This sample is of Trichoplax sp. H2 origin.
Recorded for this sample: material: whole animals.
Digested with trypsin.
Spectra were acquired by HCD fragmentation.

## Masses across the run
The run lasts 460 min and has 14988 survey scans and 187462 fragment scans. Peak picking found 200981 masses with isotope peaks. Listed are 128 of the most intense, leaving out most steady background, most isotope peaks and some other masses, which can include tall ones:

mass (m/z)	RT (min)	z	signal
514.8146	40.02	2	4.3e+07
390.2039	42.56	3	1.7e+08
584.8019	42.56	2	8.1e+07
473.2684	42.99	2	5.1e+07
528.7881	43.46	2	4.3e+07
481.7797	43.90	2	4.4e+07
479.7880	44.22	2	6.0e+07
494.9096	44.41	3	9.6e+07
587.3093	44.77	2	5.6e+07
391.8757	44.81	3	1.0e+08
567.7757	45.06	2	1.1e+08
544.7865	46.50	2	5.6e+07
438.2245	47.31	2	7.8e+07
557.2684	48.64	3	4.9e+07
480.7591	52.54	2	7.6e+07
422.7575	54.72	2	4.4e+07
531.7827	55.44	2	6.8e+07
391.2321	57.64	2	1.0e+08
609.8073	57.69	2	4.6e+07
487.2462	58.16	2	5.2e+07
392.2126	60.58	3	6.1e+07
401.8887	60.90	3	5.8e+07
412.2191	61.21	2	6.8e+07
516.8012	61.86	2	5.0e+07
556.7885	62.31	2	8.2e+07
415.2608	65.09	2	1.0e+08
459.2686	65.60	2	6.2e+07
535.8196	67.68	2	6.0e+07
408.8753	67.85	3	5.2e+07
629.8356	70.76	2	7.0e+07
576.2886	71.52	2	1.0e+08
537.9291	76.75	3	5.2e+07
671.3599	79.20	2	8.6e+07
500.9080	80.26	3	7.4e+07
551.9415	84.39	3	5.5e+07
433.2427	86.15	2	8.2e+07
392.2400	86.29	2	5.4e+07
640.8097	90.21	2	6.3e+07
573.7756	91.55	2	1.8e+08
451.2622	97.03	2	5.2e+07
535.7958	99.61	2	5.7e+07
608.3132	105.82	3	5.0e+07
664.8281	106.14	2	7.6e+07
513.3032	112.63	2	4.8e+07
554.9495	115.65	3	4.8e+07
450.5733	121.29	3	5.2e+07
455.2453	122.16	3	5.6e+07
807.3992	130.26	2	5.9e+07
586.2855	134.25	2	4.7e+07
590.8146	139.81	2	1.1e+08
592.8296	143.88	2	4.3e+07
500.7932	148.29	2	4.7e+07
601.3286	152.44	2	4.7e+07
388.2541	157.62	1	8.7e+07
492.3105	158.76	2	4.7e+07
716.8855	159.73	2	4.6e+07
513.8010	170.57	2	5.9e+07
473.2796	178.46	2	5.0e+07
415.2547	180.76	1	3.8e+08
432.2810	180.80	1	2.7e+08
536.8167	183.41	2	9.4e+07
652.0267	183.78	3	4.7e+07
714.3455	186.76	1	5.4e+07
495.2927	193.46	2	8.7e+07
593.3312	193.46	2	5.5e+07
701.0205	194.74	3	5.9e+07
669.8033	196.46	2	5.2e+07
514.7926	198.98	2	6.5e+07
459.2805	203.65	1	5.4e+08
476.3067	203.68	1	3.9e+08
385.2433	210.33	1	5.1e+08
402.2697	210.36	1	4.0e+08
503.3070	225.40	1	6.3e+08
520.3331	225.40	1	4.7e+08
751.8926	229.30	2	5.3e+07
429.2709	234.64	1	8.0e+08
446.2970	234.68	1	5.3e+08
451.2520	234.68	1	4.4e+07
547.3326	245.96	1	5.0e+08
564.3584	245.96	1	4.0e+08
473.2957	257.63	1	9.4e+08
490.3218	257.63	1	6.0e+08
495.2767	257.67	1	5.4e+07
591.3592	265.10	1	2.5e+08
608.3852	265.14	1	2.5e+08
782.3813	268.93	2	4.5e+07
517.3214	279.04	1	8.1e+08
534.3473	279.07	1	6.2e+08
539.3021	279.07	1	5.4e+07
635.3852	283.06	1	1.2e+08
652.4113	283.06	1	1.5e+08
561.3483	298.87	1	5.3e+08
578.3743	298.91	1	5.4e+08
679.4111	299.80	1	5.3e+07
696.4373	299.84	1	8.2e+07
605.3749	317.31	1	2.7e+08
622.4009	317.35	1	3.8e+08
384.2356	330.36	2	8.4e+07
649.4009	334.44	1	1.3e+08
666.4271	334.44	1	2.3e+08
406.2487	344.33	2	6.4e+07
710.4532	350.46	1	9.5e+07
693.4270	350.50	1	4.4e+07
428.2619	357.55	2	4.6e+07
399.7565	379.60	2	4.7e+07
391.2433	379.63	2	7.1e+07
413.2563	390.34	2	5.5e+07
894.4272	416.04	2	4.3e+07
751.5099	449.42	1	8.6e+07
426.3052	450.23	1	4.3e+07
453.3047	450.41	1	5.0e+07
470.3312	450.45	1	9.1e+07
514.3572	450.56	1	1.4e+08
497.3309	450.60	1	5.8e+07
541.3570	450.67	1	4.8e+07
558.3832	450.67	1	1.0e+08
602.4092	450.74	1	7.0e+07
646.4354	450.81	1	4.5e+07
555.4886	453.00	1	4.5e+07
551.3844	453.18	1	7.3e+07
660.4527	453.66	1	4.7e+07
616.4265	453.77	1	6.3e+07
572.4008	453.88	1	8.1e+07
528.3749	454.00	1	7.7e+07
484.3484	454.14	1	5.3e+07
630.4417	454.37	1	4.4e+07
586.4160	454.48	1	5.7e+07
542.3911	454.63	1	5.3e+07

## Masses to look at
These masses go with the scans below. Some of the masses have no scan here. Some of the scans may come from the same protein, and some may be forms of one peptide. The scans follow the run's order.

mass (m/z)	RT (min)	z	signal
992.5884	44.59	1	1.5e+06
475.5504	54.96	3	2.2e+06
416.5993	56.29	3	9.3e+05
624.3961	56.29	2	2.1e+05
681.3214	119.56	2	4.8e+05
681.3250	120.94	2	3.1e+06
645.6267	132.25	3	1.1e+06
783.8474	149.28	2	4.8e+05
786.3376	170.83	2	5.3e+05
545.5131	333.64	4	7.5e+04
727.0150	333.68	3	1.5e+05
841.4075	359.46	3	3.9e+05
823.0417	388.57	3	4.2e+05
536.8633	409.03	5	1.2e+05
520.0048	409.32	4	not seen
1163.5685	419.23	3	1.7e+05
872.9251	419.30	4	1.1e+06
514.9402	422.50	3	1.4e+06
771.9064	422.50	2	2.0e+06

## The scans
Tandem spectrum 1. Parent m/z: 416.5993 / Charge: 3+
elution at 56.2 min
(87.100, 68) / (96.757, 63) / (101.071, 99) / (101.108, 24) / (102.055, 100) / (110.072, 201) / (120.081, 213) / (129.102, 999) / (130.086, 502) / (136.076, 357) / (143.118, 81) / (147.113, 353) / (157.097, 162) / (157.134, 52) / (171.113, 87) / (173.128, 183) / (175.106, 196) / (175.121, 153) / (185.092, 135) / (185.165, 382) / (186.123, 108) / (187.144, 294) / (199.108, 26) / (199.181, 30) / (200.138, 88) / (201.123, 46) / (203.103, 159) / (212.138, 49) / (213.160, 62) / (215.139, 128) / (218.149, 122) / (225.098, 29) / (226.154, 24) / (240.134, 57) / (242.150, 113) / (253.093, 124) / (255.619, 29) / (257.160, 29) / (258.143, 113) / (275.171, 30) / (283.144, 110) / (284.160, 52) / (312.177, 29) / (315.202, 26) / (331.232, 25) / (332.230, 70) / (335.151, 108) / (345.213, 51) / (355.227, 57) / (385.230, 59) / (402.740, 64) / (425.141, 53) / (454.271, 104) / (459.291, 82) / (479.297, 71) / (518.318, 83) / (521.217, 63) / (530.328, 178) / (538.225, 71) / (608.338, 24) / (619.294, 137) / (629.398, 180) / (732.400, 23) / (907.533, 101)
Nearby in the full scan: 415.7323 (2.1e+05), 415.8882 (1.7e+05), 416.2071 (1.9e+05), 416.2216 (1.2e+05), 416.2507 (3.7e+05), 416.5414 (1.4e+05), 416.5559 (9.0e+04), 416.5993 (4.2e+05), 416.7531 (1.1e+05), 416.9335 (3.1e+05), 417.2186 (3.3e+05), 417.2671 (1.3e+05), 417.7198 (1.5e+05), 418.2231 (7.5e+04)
Interpretation: LVKPTHQILAK, probability 99%
Protein: Peroxisomal membrane protein PMP34 (TRIADDRAFT_21077, B3RMX9, Trichoplax adhaerens)
Fragment assignments: immonium Q (101.071), immonium K (101.108), immonium H (110.072), y1-H2O (129.102), y1-NH3 (130.086), y1 (147.113), a2 (185.165), y2-H2O (200.138), y2-NH3 (201.123), b2 (213.160), y2 (218.149), y3 (331.232), b7^2+ (402.740), y8^2+ (454.271), y9^2+ (518.318), y8 (907.533)

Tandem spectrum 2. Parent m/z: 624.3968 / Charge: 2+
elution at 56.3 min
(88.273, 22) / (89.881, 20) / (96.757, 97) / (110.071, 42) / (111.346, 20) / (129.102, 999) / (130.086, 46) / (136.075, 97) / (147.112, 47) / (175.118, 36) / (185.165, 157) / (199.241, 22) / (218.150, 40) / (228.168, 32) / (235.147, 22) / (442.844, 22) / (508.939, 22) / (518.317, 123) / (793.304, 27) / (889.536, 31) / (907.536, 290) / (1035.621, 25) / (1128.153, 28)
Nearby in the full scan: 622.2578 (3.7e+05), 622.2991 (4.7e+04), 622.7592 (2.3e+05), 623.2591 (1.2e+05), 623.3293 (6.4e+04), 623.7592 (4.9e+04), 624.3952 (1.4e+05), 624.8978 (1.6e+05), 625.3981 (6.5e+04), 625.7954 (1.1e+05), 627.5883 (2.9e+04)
Same neutral mass as scan 1, at another charge and at about the same time. The peaks in common include scan 1's y1, y2, y8 and y9^2+.
Interpretation: LVKPTHQILAK, probability 90%
Protein: Peroxisomal membrane protein PMP34 (TRIADDRAFT_21077, B3RMX9, Trichoplax adhaerens)
Fragment assignments: immonium H (110.071), y1-H2O (129.102), y1-NH3 (130.086), y1 (147.112), a2 (185.165), y2 (218.150), y9^2+ (518.317), y8 (907.536), y9 (1035.621)

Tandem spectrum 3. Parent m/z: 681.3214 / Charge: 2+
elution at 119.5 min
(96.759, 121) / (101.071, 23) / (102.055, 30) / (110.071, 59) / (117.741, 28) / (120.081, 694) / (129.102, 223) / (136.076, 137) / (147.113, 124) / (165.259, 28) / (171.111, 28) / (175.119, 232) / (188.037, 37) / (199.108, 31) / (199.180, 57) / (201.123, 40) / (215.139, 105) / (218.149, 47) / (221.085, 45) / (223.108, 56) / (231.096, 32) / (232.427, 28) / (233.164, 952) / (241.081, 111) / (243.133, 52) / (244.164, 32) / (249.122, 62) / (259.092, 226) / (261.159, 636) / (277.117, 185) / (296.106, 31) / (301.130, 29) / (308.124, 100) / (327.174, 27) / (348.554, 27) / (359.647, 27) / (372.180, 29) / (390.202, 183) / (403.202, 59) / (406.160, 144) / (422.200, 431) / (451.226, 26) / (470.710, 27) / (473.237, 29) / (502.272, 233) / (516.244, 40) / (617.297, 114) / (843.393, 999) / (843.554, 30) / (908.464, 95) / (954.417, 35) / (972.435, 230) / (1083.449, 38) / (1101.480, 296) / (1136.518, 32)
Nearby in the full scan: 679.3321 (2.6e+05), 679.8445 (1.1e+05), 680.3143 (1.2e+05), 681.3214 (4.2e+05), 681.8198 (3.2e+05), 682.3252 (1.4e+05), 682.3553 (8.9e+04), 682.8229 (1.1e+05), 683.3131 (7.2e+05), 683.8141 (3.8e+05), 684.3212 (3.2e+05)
Interpretation: LFEEPEDVNNR, probability 99%
Protein: Serine/threonine-protein phosphatase 2A 55 kDa regulatory subunit B (TRIADDRAFT_50614, B3S3G1, Trichoplax adhaerens)
Fragment assignments: immonium E (102.055), immonium F (120.081), y1 (175.119), internal-EE-CO (231.096), a2 (233.164), internal-EE-H2O (241.081), internal-FE-CO (249.122), internal-EE (259.092), b2 (261.159), internal-FE (277.117), b3 (390.202), y3 (403.202), internal-FEE (406.160), y7^2+ (422.200), y4 (502.272), y5 (617.297), y7 (843.393), y8-H2O (954.417), y8 (972.435), y9 (1101.480)

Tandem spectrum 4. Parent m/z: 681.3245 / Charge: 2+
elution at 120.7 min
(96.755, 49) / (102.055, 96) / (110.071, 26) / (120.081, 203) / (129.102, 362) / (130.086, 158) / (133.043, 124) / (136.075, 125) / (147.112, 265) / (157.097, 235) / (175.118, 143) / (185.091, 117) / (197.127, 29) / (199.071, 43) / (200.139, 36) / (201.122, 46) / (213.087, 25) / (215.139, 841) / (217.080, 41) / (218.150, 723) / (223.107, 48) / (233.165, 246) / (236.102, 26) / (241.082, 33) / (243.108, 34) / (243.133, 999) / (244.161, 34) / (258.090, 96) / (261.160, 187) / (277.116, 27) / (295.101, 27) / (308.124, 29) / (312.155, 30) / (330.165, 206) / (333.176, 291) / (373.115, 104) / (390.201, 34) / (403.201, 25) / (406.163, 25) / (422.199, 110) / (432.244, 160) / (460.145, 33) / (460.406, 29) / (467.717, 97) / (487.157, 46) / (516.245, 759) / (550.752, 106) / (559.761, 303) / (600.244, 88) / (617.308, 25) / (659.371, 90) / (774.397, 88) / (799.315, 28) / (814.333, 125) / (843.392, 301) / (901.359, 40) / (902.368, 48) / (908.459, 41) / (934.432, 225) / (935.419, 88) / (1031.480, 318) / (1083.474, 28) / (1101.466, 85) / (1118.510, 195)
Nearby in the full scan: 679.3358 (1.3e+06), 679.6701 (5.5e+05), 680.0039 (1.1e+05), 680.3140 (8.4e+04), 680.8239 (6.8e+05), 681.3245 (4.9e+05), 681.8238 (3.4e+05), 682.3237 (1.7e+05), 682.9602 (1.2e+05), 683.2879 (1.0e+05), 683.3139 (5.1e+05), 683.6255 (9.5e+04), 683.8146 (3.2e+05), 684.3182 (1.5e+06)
The same precursor as scan 3. Recurring here: that scan's b2, b3, y1, y3, y5, y7, y7^2+ and y9.
Interpretation: LFEEPEDVNNR, probability 90%
Protein: Serine/threonine-protein phosphatase 2A 55 kDa regulatory subunit B (TRIADDRAFT_50614, B3S3G1, Trichoplax adhaerens)
Fragment assignments: immonium E (102.055), immonium F (120.081), y1 (175.118), a2 (233.165), b2 (261.160), b3 (390.201), y3 (403.201), y7^2+ (422.199), y5 (617.308), y7 (843.392), y9-H2O (1083.474), y9 (1101.466)

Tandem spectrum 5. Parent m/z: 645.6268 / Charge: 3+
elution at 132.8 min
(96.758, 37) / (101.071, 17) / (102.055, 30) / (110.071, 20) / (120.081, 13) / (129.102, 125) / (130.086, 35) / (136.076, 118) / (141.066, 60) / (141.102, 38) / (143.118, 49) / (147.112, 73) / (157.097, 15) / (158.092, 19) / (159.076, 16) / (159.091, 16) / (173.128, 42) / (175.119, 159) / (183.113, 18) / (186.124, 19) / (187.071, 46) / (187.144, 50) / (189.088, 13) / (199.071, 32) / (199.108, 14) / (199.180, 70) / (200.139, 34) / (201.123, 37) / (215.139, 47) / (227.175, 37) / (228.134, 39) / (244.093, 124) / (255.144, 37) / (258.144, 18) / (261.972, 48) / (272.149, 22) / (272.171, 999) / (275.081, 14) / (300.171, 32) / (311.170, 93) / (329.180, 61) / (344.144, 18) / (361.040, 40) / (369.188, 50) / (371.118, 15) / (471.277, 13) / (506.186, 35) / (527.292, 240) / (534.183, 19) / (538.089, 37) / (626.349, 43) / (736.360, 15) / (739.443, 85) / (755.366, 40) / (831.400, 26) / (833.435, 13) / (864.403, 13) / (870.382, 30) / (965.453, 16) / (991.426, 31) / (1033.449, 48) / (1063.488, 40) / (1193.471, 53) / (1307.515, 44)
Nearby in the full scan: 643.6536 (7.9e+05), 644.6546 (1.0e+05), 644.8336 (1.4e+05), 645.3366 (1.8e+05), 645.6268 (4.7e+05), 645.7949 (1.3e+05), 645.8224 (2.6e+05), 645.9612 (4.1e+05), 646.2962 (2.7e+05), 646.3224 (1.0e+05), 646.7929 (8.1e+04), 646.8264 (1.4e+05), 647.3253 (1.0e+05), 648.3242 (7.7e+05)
Interpretation: ADGLNC(+57.02)YDESGLPRDPR, probability 60% or another sequence or form, probability 40%
Protein: Serine/threonine-protein phosphatase 2A 55 kDa regulatory subunit B (TRIADDRAFT_50614, B3S3G1, Trichoplax adhaerens), if the peptide is right
Fragment assignments: immonium E (102.055), immonium Y (136.076), y1-NH3 (158.092), a2 (159.076), y1 (175.119), b2 (187.071), internal-LN-CO (200.139), internal-LN (228.134), b3 (244.093), y2-NH3 (255.144), internal-SGL (258.144), y2 (272.171), internal-NC(+57.02) (275.081), y3-H2O (369.188)

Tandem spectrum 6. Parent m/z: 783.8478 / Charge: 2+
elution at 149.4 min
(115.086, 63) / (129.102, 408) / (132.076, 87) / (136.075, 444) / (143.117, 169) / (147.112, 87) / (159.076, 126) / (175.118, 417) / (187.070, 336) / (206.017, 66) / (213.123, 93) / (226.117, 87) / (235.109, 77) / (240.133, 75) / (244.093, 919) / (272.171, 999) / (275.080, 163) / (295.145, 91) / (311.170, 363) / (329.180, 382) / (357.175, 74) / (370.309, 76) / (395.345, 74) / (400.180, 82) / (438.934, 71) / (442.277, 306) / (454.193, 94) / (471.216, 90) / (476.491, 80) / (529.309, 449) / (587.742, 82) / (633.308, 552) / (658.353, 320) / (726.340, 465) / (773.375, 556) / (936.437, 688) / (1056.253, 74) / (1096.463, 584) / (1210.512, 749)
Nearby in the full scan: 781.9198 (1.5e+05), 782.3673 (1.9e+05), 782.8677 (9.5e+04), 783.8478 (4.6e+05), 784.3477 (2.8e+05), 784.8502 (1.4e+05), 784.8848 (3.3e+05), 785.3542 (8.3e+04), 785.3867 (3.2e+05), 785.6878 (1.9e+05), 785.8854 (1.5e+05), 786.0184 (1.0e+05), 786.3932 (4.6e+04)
Interpretation: ADGLNC(+57.02)YDESGLPR, probability 99%
Protein: Serine/threonine-protein phosphatase 2A 55 kDa regulatory subunit B (TRIADDRAFT_50614, B3S3G1, Trichoplax adhaerens)
Fragment assignments: immonium Y (136.075), a2 (159.076), y1 (175.118), b2 (187.070), b3 (244.093), y2 (272.171), internal-NC(+57.02) (275.080), a4 (329.180), b4 (357.175), internal-DGLN (400.180), y4 (442.277), b5-NH3 (454.193), b5 (471.216), y5 (529.309), y6 (658.353), y7 (773.375), y8 (936.437), y9 (1096.463), y10 (1210.512)

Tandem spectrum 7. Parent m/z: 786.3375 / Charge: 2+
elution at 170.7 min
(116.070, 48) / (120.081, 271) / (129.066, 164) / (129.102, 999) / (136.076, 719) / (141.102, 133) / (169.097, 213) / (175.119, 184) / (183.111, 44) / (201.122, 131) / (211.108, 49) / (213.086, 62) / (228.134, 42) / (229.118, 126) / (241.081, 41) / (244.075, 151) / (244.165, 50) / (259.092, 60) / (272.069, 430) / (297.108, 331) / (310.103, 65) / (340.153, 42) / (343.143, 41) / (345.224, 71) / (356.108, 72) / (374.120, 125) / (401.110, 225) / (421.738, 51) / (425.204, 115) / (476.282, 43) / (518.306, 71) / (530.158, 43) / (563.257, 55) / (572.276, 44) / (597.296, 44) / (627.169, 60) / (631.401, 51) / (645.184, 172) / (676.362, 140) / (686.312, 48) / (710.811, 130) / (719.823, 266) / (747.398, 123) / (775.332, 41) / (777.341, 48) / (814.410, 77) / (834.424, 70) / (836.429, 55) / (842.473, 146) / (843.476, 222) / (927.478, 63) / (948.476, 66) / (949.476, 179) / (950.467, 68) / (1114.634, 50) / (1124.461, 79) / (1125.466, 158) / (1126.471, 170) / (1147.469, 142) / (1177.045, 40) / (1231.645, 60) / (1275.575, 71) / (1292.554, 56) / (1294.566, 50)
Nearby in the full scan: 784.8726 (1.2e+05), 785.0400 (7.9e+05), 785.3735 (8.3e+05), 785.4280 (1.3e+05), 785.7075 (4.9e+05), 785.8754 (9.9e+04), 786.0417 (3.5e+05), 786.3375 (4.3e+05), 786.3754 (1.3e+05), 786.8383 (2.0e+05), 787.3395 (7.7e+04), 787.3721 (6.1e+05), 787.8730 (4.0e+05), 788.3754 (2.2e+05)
Interpretation: (-17.03)-QC(+57.02)EEDLKNFKYD, probability 99%
Protein: ATP synthase subunit d, mitochondrial (TRIADDRAFT_36784, B3SCZ7, Trichoplax adhaerens)
Fragment assignments: immonium F (120.081), immonium Y (136.076), internal-DL-CO (201.122), internal-DL (229.118), internal-EE-H2O (241.081), a2 (244.075), internal-EE (259.092), b2 (272.069), y2 (297.108), internal-EED-H2O (356.108), internal-EED (374.120), b3 (401.110), y3 (425.204), internal-KNFK (518.306), b4 (530.158), y4 (572.276), b5-H2O (627.169), b5 (645.184), y5 (686.312), b11-H2O^2+ (710.811), b11^2+ (719.823), precursor-H2O^2+ (777.341), y6 (814.410), y7 (927.478), b9 (1147.469), b10 (1275.575)
Probable second peptide in the scan: YRNEPDSFDPAINSATTEAVR (3+, m/z 785.04): y1 (175.119), y3 (345.224), b4 (563.257), y6 (676.362), y7 (747.398), b6 (775.332), y9 (948.476), b9 (1124.461), b11 (1292.554)

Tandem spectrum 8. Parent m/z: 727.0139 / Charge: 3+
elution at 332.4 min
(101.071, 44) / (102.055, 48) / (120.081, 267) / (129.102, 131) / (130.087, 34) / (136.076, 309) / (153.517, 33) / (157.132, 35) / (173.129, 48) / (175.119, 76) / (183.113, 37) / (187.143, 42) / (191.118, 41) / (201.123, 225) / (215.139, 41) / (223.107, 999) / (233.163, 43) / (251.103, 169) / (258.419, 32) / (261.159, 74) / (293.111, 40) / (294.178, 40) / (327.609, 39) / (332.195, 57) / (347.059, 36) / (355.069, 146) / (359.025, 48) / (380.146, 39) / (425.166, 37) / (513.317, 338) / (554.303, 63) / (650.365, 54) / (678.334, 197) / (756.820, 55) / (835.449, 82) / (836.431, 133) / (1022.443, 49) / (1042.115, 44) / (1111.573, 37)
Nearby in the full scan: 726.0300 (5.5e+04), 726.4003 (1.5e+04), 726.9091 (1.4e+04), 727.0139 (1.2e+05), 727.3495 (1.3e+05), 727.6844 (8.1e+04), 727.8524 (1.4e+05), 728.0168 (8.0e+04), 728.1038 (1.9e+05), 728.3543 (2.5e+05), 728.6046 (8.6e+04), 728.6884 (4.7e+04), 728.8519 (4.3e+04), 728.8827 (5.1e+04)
Interpretation: SYEETTIDEYLANHPQLR, probability 90%
Protein: ATP synthase subunit d, mitochondrial (TRIADDRAFT_36784, B3SCZ7, Trichoplax adhaerens)
Fragment assignments: immonium Q (101.071), immonium E (102.055), immonium Y (136.076), y1 (175.119), internal-TI-CO (187.143), internal-TI (215.139), a2 (223.107), b2 (251.103), internal-YE (293.111), b3 (380.146), y4 (513.317), y5 (650.365), y11^2+ (678.334), y7 (835.449)

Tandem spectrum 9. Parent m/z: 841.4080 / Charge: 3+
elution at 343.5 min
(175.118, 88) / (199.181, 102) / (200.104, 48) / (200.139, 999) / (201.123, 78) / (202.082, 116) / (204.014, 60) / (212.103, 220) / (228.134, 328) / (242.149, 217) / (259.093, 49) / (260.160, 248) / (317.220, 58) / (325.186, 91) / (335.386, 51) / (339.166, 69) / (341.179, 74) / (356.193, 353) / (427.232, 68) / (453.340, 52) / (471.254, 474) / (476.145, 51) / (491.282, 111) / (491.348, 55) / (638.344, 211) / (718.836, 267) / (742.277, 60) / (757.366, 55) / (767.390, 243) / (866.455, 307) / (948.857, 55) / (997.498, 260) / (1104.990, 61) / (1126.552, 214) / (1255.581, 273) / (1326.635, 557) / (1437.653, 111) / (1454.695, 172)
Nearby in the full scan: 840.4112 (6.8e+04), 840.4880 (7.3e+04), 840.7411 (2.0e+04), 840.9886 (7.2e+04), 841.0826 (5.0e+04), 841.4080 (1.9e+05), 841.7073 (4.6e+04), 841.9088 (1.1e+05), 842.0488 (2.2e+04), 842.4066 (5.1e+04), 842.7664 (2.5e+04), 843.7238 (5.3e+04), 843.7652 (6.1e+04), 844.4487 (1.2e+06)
Interpretation: no reliable match

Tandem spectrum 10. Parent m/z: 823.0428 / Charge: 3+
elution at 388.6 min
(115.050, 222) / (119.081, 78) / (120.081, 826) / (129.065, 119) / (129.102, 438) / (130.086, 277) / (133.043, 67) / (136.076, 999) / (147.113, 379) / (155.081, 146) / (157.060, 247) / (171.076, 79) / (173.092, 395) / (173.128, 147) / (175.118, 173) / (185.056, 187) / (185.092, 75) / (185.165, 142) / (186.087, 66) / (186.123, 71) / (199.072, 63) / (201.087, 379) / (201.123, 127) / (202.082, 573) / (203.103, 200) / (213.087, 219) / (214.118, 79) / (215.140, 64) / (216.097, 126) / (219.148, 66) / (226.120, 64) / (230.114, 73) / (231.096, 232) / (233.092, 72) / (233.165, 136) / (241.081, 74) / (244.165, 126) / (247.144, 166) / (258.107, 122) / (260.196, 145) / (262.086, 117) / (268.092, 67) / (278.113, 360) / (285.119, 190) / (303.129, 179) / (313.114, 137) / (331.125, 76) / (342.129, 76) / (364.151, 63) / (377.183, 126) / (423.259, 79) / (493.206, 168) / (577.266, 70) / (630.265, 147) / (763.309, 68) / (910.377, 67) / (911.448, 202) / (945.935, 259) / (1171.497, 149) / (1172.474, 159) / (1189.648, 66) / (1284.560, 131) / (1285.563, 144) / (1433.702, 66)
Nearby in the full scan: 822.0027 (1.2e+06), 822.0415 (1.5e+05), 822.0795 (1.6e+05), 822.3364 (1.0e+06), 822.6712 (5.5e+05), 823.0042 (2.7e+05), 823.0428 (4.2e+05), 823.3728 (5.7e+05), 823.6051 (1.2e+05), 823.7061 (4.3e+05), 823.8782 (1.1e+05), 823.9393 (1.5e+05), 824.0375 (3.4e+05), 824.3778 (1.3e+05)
Interpretation: AEYNVYSTFQSHEPEFDYLK, probability 90%
Protein: Serine/threonine-protein phosphatase 2A 55 kDa regulatory subunit B (TRIADDRAFT_50614, B3S3G1, Trichoplax adhaerens)
Fragment assignments: immonium F (120.081), y1-H2O (129.102), y1-NH3 (130.086), immonium Y (136.076), y1 (147.113), a2 (173.092), b2 (201.087), y2 (260.196), b3 (364.151), internal-YNV (377.183), y3 (423.259), internal-HEPE (493.206), b5 (577.266), y7 (911.448), y15^2+ (945.935)

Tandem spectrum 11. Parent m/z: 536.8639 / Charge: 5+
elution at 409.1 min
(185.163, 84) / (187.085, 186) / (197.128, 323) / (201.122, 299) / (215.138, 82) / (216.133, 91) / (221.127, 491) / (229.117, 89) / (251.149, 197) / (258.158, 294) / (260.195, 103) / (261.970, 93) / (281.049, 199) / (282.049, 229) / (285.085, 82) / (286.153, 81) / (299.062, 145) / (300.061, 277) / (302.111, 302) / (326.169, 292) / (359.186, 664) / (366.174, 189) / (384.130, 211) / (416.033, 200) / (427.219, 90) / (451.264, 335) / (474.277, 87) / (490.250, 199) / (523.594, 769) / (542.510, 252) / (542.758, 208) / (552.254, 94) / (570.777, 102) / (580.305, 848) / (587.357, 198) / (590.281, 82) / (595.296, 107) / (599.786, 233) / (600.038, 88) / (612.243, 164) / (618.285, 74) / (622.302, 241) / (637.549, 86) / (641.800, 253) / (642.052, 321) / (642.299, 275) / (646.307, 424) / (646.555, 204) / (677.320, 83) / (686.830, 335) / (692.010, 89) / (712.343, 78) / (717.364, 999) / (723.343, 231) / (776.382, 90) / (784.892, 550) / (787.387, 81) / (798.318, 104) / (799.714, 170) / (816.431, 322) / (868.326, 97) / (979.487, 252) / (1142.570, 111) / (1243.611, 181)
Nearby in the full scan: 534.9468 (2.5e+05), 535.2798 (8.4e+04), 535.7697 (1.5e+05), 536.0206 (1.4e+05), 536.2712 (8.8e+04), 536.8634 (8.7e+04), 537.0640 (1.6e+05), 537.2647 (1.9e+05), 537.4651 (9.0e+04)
Interpretation: VWDLHMDSKPVETYYVHEYLR, probability 99%
Protein: Serine/threonine-protein phosphatase 2A 55 kDa regulatory subunit B (TRIADDRAFT_50614, B3S3G1, Trichoplax adhaerens)
Fragment assignments: internal-PV (197.128), internal-DL-CO (201.122), internal-SK (216.133), internal-DL (229.117), internal-LH (251.149), a2 (258.158), b2 (286.153), internal-WD (302.111), b5^2+ (326.169), y5^2+ (359.186), internal-DLH (366.174), internal-HMD (384.130), internal-PVET (427.219), y3 (451.264), y7^2+ (490.250), y12^3+ (523.594), internal-WDLH (552.254), y4 (580.305), internal-PVETY (590.281), y14^3+ (595.296), y9^2+ (622.302), b11-NH3^2+ (646.307), y16^3+ (677.320), y10^2+ (686.830), y5 (717.364), y12-NH3^2+ (776.382), y12^2+ (784.892), y6 (816.431), y7 (979.487), y8 (1142.570), y9 (1243.611)

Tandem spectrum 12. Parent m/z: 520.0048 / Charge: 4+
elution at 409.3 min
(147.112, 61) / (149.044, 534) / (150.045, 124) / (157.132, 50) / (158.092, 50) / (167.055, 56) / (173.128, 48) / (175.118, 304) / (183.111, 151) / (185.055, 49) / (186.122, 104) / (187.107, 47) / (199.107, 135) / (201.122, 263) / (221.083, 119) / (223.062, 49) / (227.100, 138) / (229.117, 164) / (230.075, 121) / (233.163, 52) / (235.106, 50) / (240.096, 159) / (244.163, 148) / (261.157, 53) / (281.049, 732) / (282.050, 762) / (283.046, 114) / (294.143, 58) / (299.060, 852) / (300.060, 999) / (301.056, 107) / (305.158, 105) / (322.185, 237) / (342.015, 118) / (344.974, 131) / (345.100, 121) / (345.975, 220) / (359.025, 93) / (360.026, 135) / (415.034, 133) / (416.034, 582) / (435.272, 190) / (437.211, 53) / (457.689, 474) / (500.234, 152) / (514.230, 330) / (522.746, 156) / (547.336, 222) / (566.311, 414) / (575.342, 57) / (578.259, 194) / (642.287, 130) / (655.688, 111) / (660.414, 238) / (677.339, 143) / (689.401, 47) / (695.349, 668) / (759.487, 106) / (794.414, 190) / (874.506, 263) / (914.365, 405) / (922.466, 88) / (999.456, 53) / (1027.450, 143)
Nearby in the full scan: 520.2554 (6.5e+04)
Interpretation: ERHDFDGGIQQVEMLFR, probability 99%
Protein: WD repeat domain phosphoinositide-interacting protein 3 (TRIADDRAFT_20943, B3RN25, Trichoplax adhaerens)
Fragment assignments: y1-NH3 (158.092), y1 (175.118), internal-DGG (230.075), y2-NH3 (305.158), y2 (322.185), y3 (435.272), b8^2+ (457.689), b9^2+ (514.230), y4 (566.311), b10^2+ (578.259), b11^2+ (642.287), y5-H2O (677.339), y5 (695.349), y6 (794.414), b8 (914.365), y7 (922.466), a9 (999.456), b9 (1027.450)

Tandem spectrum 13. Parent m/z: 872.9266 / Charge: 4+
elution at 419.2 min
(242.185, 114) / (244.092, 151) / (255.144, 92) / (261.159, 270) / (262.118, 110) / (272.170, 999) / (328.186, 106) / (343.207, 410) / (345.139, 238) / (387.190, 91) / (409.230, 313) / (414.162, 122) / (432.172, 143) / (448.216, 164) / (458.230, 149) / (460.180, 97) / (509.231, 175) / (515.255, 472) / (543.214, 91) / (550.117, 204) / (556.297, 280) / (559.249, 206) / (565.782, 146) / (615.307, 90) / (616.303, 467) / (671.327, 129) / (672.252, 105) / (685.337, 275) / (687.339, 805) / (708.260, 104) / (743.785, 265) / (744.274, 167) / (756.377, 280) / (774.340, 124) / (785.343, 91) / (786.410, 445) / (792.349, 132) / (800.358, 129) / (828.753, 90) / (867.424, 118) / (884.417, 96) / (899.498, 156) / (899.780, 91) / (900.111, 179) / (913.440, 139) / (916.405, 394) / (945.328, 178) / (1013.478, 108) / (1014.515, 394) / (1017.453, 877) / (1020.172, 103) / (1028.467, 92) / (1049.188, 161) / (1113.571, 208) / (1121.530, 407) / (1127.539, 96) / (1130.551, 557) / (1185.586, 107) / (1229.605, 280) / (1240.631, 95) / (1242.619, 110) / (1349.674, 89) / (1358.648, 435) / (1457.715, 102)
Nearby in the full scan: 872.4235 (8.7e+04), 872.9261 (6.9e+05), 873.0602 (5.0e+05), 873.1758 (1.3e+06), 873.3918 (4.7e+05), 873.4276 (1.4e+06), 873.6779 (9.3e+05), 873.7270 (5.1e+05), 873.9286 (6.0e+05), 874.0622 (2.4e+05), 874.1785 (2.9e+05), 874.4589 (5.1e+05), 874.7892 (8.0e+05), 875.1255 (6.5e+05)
Interpretation: TDQSFNVVDIKPANMEELVEVITC(+57.02)AEFHPR, probability 99%
Protein: Serine/threonine-protein phosphatase 2A 55 kDa regulatory subunit B (TRIADDRAFT_50614, B3S3G1, Trichoplax adhaerens)
Fragment assignments: internal-IK (242.185), internal-DQ (244.092), y2-NH3 (255.144), internal-FN (262.118), y2 (272.170), internal-VDI (328.186), b3 (345.139), y3 (409.230), b4-H2O (414.162), b4 (432.172), internal-SFNV (448.216), y8^2+ (509.231), y4 (556.297), y10^2+ (615.307), y5 (685.337), y6 (756.377), b7-H2O (774.340), b7 (792.349), y23^3+ (899.780), y23^3+ M+1 (900.111), y7 (916.405), y8 (1017.453), y19^2+ (1121.530), y20^2+ (1185.586), y10 (1229.605), y11 (1358.648), y12 (1457.715)

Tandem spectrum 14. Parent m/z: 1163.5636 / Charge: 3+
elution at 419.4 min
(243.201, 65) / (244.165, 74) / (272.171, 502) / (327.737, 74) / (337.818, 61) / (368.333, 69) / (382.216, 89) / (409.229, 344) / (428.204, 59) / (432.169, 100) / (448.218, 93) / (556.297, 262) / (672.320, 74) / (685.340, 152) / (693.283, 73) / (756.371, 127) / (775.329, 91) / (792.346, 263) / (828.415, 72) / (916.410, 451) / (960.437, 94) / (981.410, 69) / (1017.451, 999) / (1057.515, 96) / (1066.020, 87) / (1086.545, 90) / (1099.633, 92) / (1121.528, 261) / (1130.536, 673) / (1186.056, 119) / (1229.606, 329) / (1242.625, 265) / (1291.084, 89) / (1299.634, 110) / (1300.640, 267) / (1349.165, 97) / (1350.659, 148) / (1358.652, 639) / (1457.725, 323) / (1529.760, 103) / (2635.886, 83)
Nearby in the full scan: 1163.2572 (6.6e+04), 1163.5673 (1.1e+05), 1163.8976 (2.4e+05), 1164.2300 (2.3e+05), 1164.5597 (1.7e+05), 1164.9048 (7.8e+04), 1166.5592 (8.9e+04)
Same neutral mass as scan 13, at another charge and at about the same time. The peaks in common include scan 13's y5, y6, y7, y8, y10, y11, y12 and y19^2+.
Interpretation: TDQSFNVVDIKPANMEELVEVITC(+57.02)AEFHPR, probability 99%
Protein: Serine/threonine-protein phosphatase 2A 55 kDa regulatory subunit B (TRIADDRAFT_50614, B3S3G1, Trichoplax adhaerens)
Fragment assignments: y2 (272.171), y3 (409.229), b4 (432.169), internal-SFNV (448.218), y4 (556.297), y5 (685.340), b6 (693.283), y6 (756.371), b7-NH3 (775.329), b7 (792.346), y7 (916.410), y8 (1017.451), b19-NH3^2+ (1057.515), b19^2+ (1066.020), y19^2+ (1121.528), y9 (1130.536), y10 (1229.606), y22^2+ (1299.634), y23^2+ (1349.165), y11 (1358.652), y12 (1457.725), b14 (1529.760)

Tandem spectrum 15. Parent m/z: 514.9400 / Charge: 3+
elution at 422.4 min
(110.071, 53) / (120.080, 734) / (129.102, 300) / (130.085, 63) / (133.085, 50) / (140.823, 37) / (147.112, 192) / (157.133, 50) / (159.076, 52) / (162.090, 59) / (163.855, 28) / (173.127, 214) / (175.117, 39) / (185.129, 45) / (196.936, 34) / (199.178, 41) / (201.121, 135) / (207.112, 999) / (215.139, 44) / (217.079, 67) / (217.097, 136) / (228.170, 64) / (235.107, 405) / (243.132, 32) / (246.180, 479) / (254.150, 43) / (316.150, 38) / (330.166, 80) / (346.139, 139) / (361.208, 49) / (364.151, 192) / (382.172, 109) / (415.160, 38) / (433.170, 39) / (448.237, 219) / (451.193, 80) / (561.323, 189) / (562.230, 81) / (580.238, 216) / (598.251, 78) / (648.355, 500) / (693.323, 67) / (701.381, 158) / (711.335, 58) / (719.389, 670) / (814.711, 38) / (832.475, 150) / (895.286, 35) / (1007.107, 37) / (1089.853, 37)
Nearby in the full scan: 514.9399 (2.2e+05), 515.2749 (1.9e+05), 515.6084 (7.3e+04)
Interpretation: SFFSEIIASISDVK, probability 99%
Protein: Serine/threonine-protein phosphatase 2A 55 kDa regulatory subunit B (TRIADDRAFT_50614, B3S3G1, Trichoplax adhaerens)
Fragment assignments: immonium F (120.080), y1-H2O (129.102), y1-NH3 (130.085), y1 (147.112), internal-IA-CO (157.133), internal-AS (159.076), internal-SI-CO (173.127), internal-IA (185.129), internal-SI (201.121), a2 (207.112), internal-EI-CO (215.139), internal-SE (217.079), b2-H2O (217.097), y2-H2O (228.170), b2 (235.107), internal-EI (243.132), y2 (246.180), internal-ISD (316.150), internal-SEI (330.166), internal-FSE-H2O (346.139), y3 (361.208), internal-FSE (364.151), b3 (382.172), y4 (448.237), b4-H2O (451.193), y5 (561.323), b5-H2O (580.238), b5 (598.251), y6 (648.355), b6-H2O (693.323), y7-H2O (701.381), b6 (711.335), y7 (719.389), y8 (832.475)

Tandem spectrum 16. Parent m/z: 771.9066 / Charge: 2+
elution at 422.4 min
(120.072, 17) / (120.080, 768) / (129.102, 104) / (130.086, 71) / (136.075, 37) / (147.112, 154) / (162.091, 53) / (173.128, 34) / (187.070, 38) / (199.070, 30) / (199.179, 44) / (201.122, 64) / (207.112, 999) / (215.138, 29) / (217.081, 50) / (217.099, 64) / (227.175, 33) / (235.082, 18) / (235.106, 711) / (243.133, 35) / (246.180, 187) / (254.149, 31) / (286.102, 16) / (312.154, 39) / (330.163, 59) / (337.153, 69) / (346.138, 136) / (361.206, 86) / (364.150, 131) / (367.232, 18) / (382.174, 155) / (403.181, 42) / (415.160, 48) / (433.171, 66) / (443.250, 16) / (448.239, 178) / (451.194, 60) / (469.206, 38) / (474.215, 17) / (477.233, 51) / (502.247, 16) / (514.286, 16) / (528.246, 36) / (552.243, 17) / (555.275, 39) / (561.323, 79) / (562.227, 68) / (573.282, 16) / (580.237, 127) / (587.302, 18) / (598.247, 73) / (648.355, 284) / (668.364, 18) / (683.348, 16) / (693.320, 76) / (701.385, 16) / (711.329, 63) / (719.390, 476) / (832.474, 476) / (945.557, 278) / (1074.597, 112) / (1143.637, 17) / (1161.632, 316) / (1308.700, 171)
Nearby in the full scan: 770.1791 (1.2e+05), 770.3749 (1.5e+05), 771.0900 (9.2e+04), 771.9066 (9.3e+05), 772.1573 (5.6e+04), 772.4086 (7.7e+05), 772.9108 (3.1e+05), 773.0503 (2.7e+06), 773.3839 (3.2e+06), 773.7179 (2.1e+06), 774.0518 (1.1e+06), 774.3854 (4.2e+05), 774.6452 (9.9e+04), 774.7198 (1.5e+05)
Same neutral mass as scan 15, in a different charge state and at about the same time. The peaks in common include that scan's y1, y2, y3, y4, y5, y6, y7 and y8.
Interpretation: SFFSEIIASISDVK, probability 99%
Protein: Serine/threonine-protein phosphatase 2A 55 kDa regulatory subunit B (TRIADDRAFT_50614, B3S3G1, Trichoplax adhaerens)
Fragment assignments: immonium F (120.080), y1-H2O (129.102), y1-NH3 (130.086), y1 (147.112), internal-SI-CO (173.128), internal-SE-H2O (199.070), internal-II-CO (199.179), internal-SI (201.122), a2 (207.112), internal-EI-CO (215.138), internal-SE (217.081), b2-H2O (217.099), internal-II (227.175), b2 (235.106), internal-EI (243.133), y2 (246.180), internal-SEI-H2O (312.154), internal-SEI (330.163), internal-FSE-H2O (346.138), y3 (361.206), internal-FSE (364.150), b3 (382.174), internal-SISD (403.181), internal-SEII (443.250), y4 (448.239), b4-H2O (451.194), b4 (469.206), internal-FSEI (477.233), y5 (561.323), b5-H2O (580.237), b5 (598.247), y6 (648.355), b6-H2O (693.320), y7-H2O (701.385), b6 (711.329), y7 (719.390), y8 (832.474), y9 (945.557), y10 (1074.597), y11 (1161.632), y12 (1308.700)

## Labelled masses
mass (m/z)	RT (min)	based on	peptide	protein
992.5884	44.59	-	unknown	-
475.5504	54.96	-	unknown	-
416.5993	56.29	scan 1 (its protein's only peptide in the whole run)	LVKPTHQILAK	Peroxisomal membrane protein PMP34 (B3RMX9) (rests on one peptide)
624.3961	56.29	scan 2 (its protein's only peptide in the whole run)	LVKPTHQILAK	Peroxisomal membrane protein PMP34 (B3RMX9) (rests on one peptide)
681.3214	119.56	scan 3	LFEEPEDVNNR	Serine/threonine-protein phosphatase 2A 55 kDa regulatory subunit B (B3S3G1)
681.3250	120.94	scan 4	LFEEPEDVNNR	Serine/threonine-protein phosphatase 2A 55 kDa regulatory subunit B (B3S3G1)
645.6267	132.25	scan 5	ADGLNC(+57.02)YDESGLPRDPR (uncertain)	Serine/threonine-protein phosphatase 2A 55 kDa regulatory subunit B (B3S3G1), if the peptide is right
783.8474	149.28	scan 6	ADGLNC(+57.02)YDESGLPR	Serine/threonine-protein phosphatase 2A 55 kDa regulatory subunit B (B3S3G1)
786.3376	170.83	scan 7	(-17.03)-QC(+57.02)EEDLKNFKYD	ATP synthase subunit d, mitochondrial (B3SCZ7)
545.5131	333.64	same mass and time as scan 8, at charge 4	SYEETTIDEYLANHPQLR	ATP synthase subunit d, mitochondrial (B3SCZ7)
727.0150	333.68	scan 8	SYEETTIDEYLANHPQLR	ATP synthase subunit d, mitochondrial (B3SCZ7)
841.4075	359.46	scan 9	unknown	-
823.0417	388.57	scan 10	AEYNVYSTFQSHEPEFDYLK	Serine/threonine-protein phosphatase 2A 55 kDa regulatory subunit B (B3S3G1)
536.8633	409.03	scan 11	VWDLHMDSKPVETYYVHEYLR	Serine/threonine-protein phosphatase 2A 55 kDa regulatory subunit B (B3S3G1)
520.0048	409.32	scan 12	ERHDFDGGIQQVEMLFR	WD repeat domain phosphoinositide-interacting protein 3 (B3RN25)
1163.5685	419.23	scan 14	TDQSFNVVDIKPANMEELVEVITC(+57.02)AEFHPR	Serine/threonine-protein phosphatase 2A 55 kDa regulatory subunit B (B3S3G1)
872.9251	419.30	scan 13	TDQSFNVVDIKPANMEELVEVITC(+57.02)AEFHPR	Serine/threonine-protein phosphatase 2A 55 kDa regulatory subunit B (B3S3G1)
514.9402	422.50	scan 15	SFFSEIIASISDVK	Serine/threonine-protein phosphatase 2A 55 kDa regulatory subunit B (B3S3G1)
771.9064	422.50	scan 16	SFFSEIIASISDVK	Serine/threonine-protein phosphatase 2A 55 kDa regulatory subunit B (B3S3G1)

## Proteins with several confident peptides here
- Scans 3, 4, 6, 10, 11, 13, 14, 15 and 16: 6 peptides of Serine/threonine-protein phosphatase 2A 55 kDa regulatory subunit B (TRIADDRAFT_50614, B3S3G1, Trichoplax adhaerens). These scans cover residues 59-78, 121-134, 198-227, 258-282 and 300-320 of its 437 residues. Scan 5 may belong here too.
- Scans 7 and 8: 2 peptides of ATP synthase subunit d, mitochondrial (TRIADDRAFT_36784, B3SCZ7, Trichoplax adhaerens). These scans cover residues 125-142 and 144-155 of its 155 residues.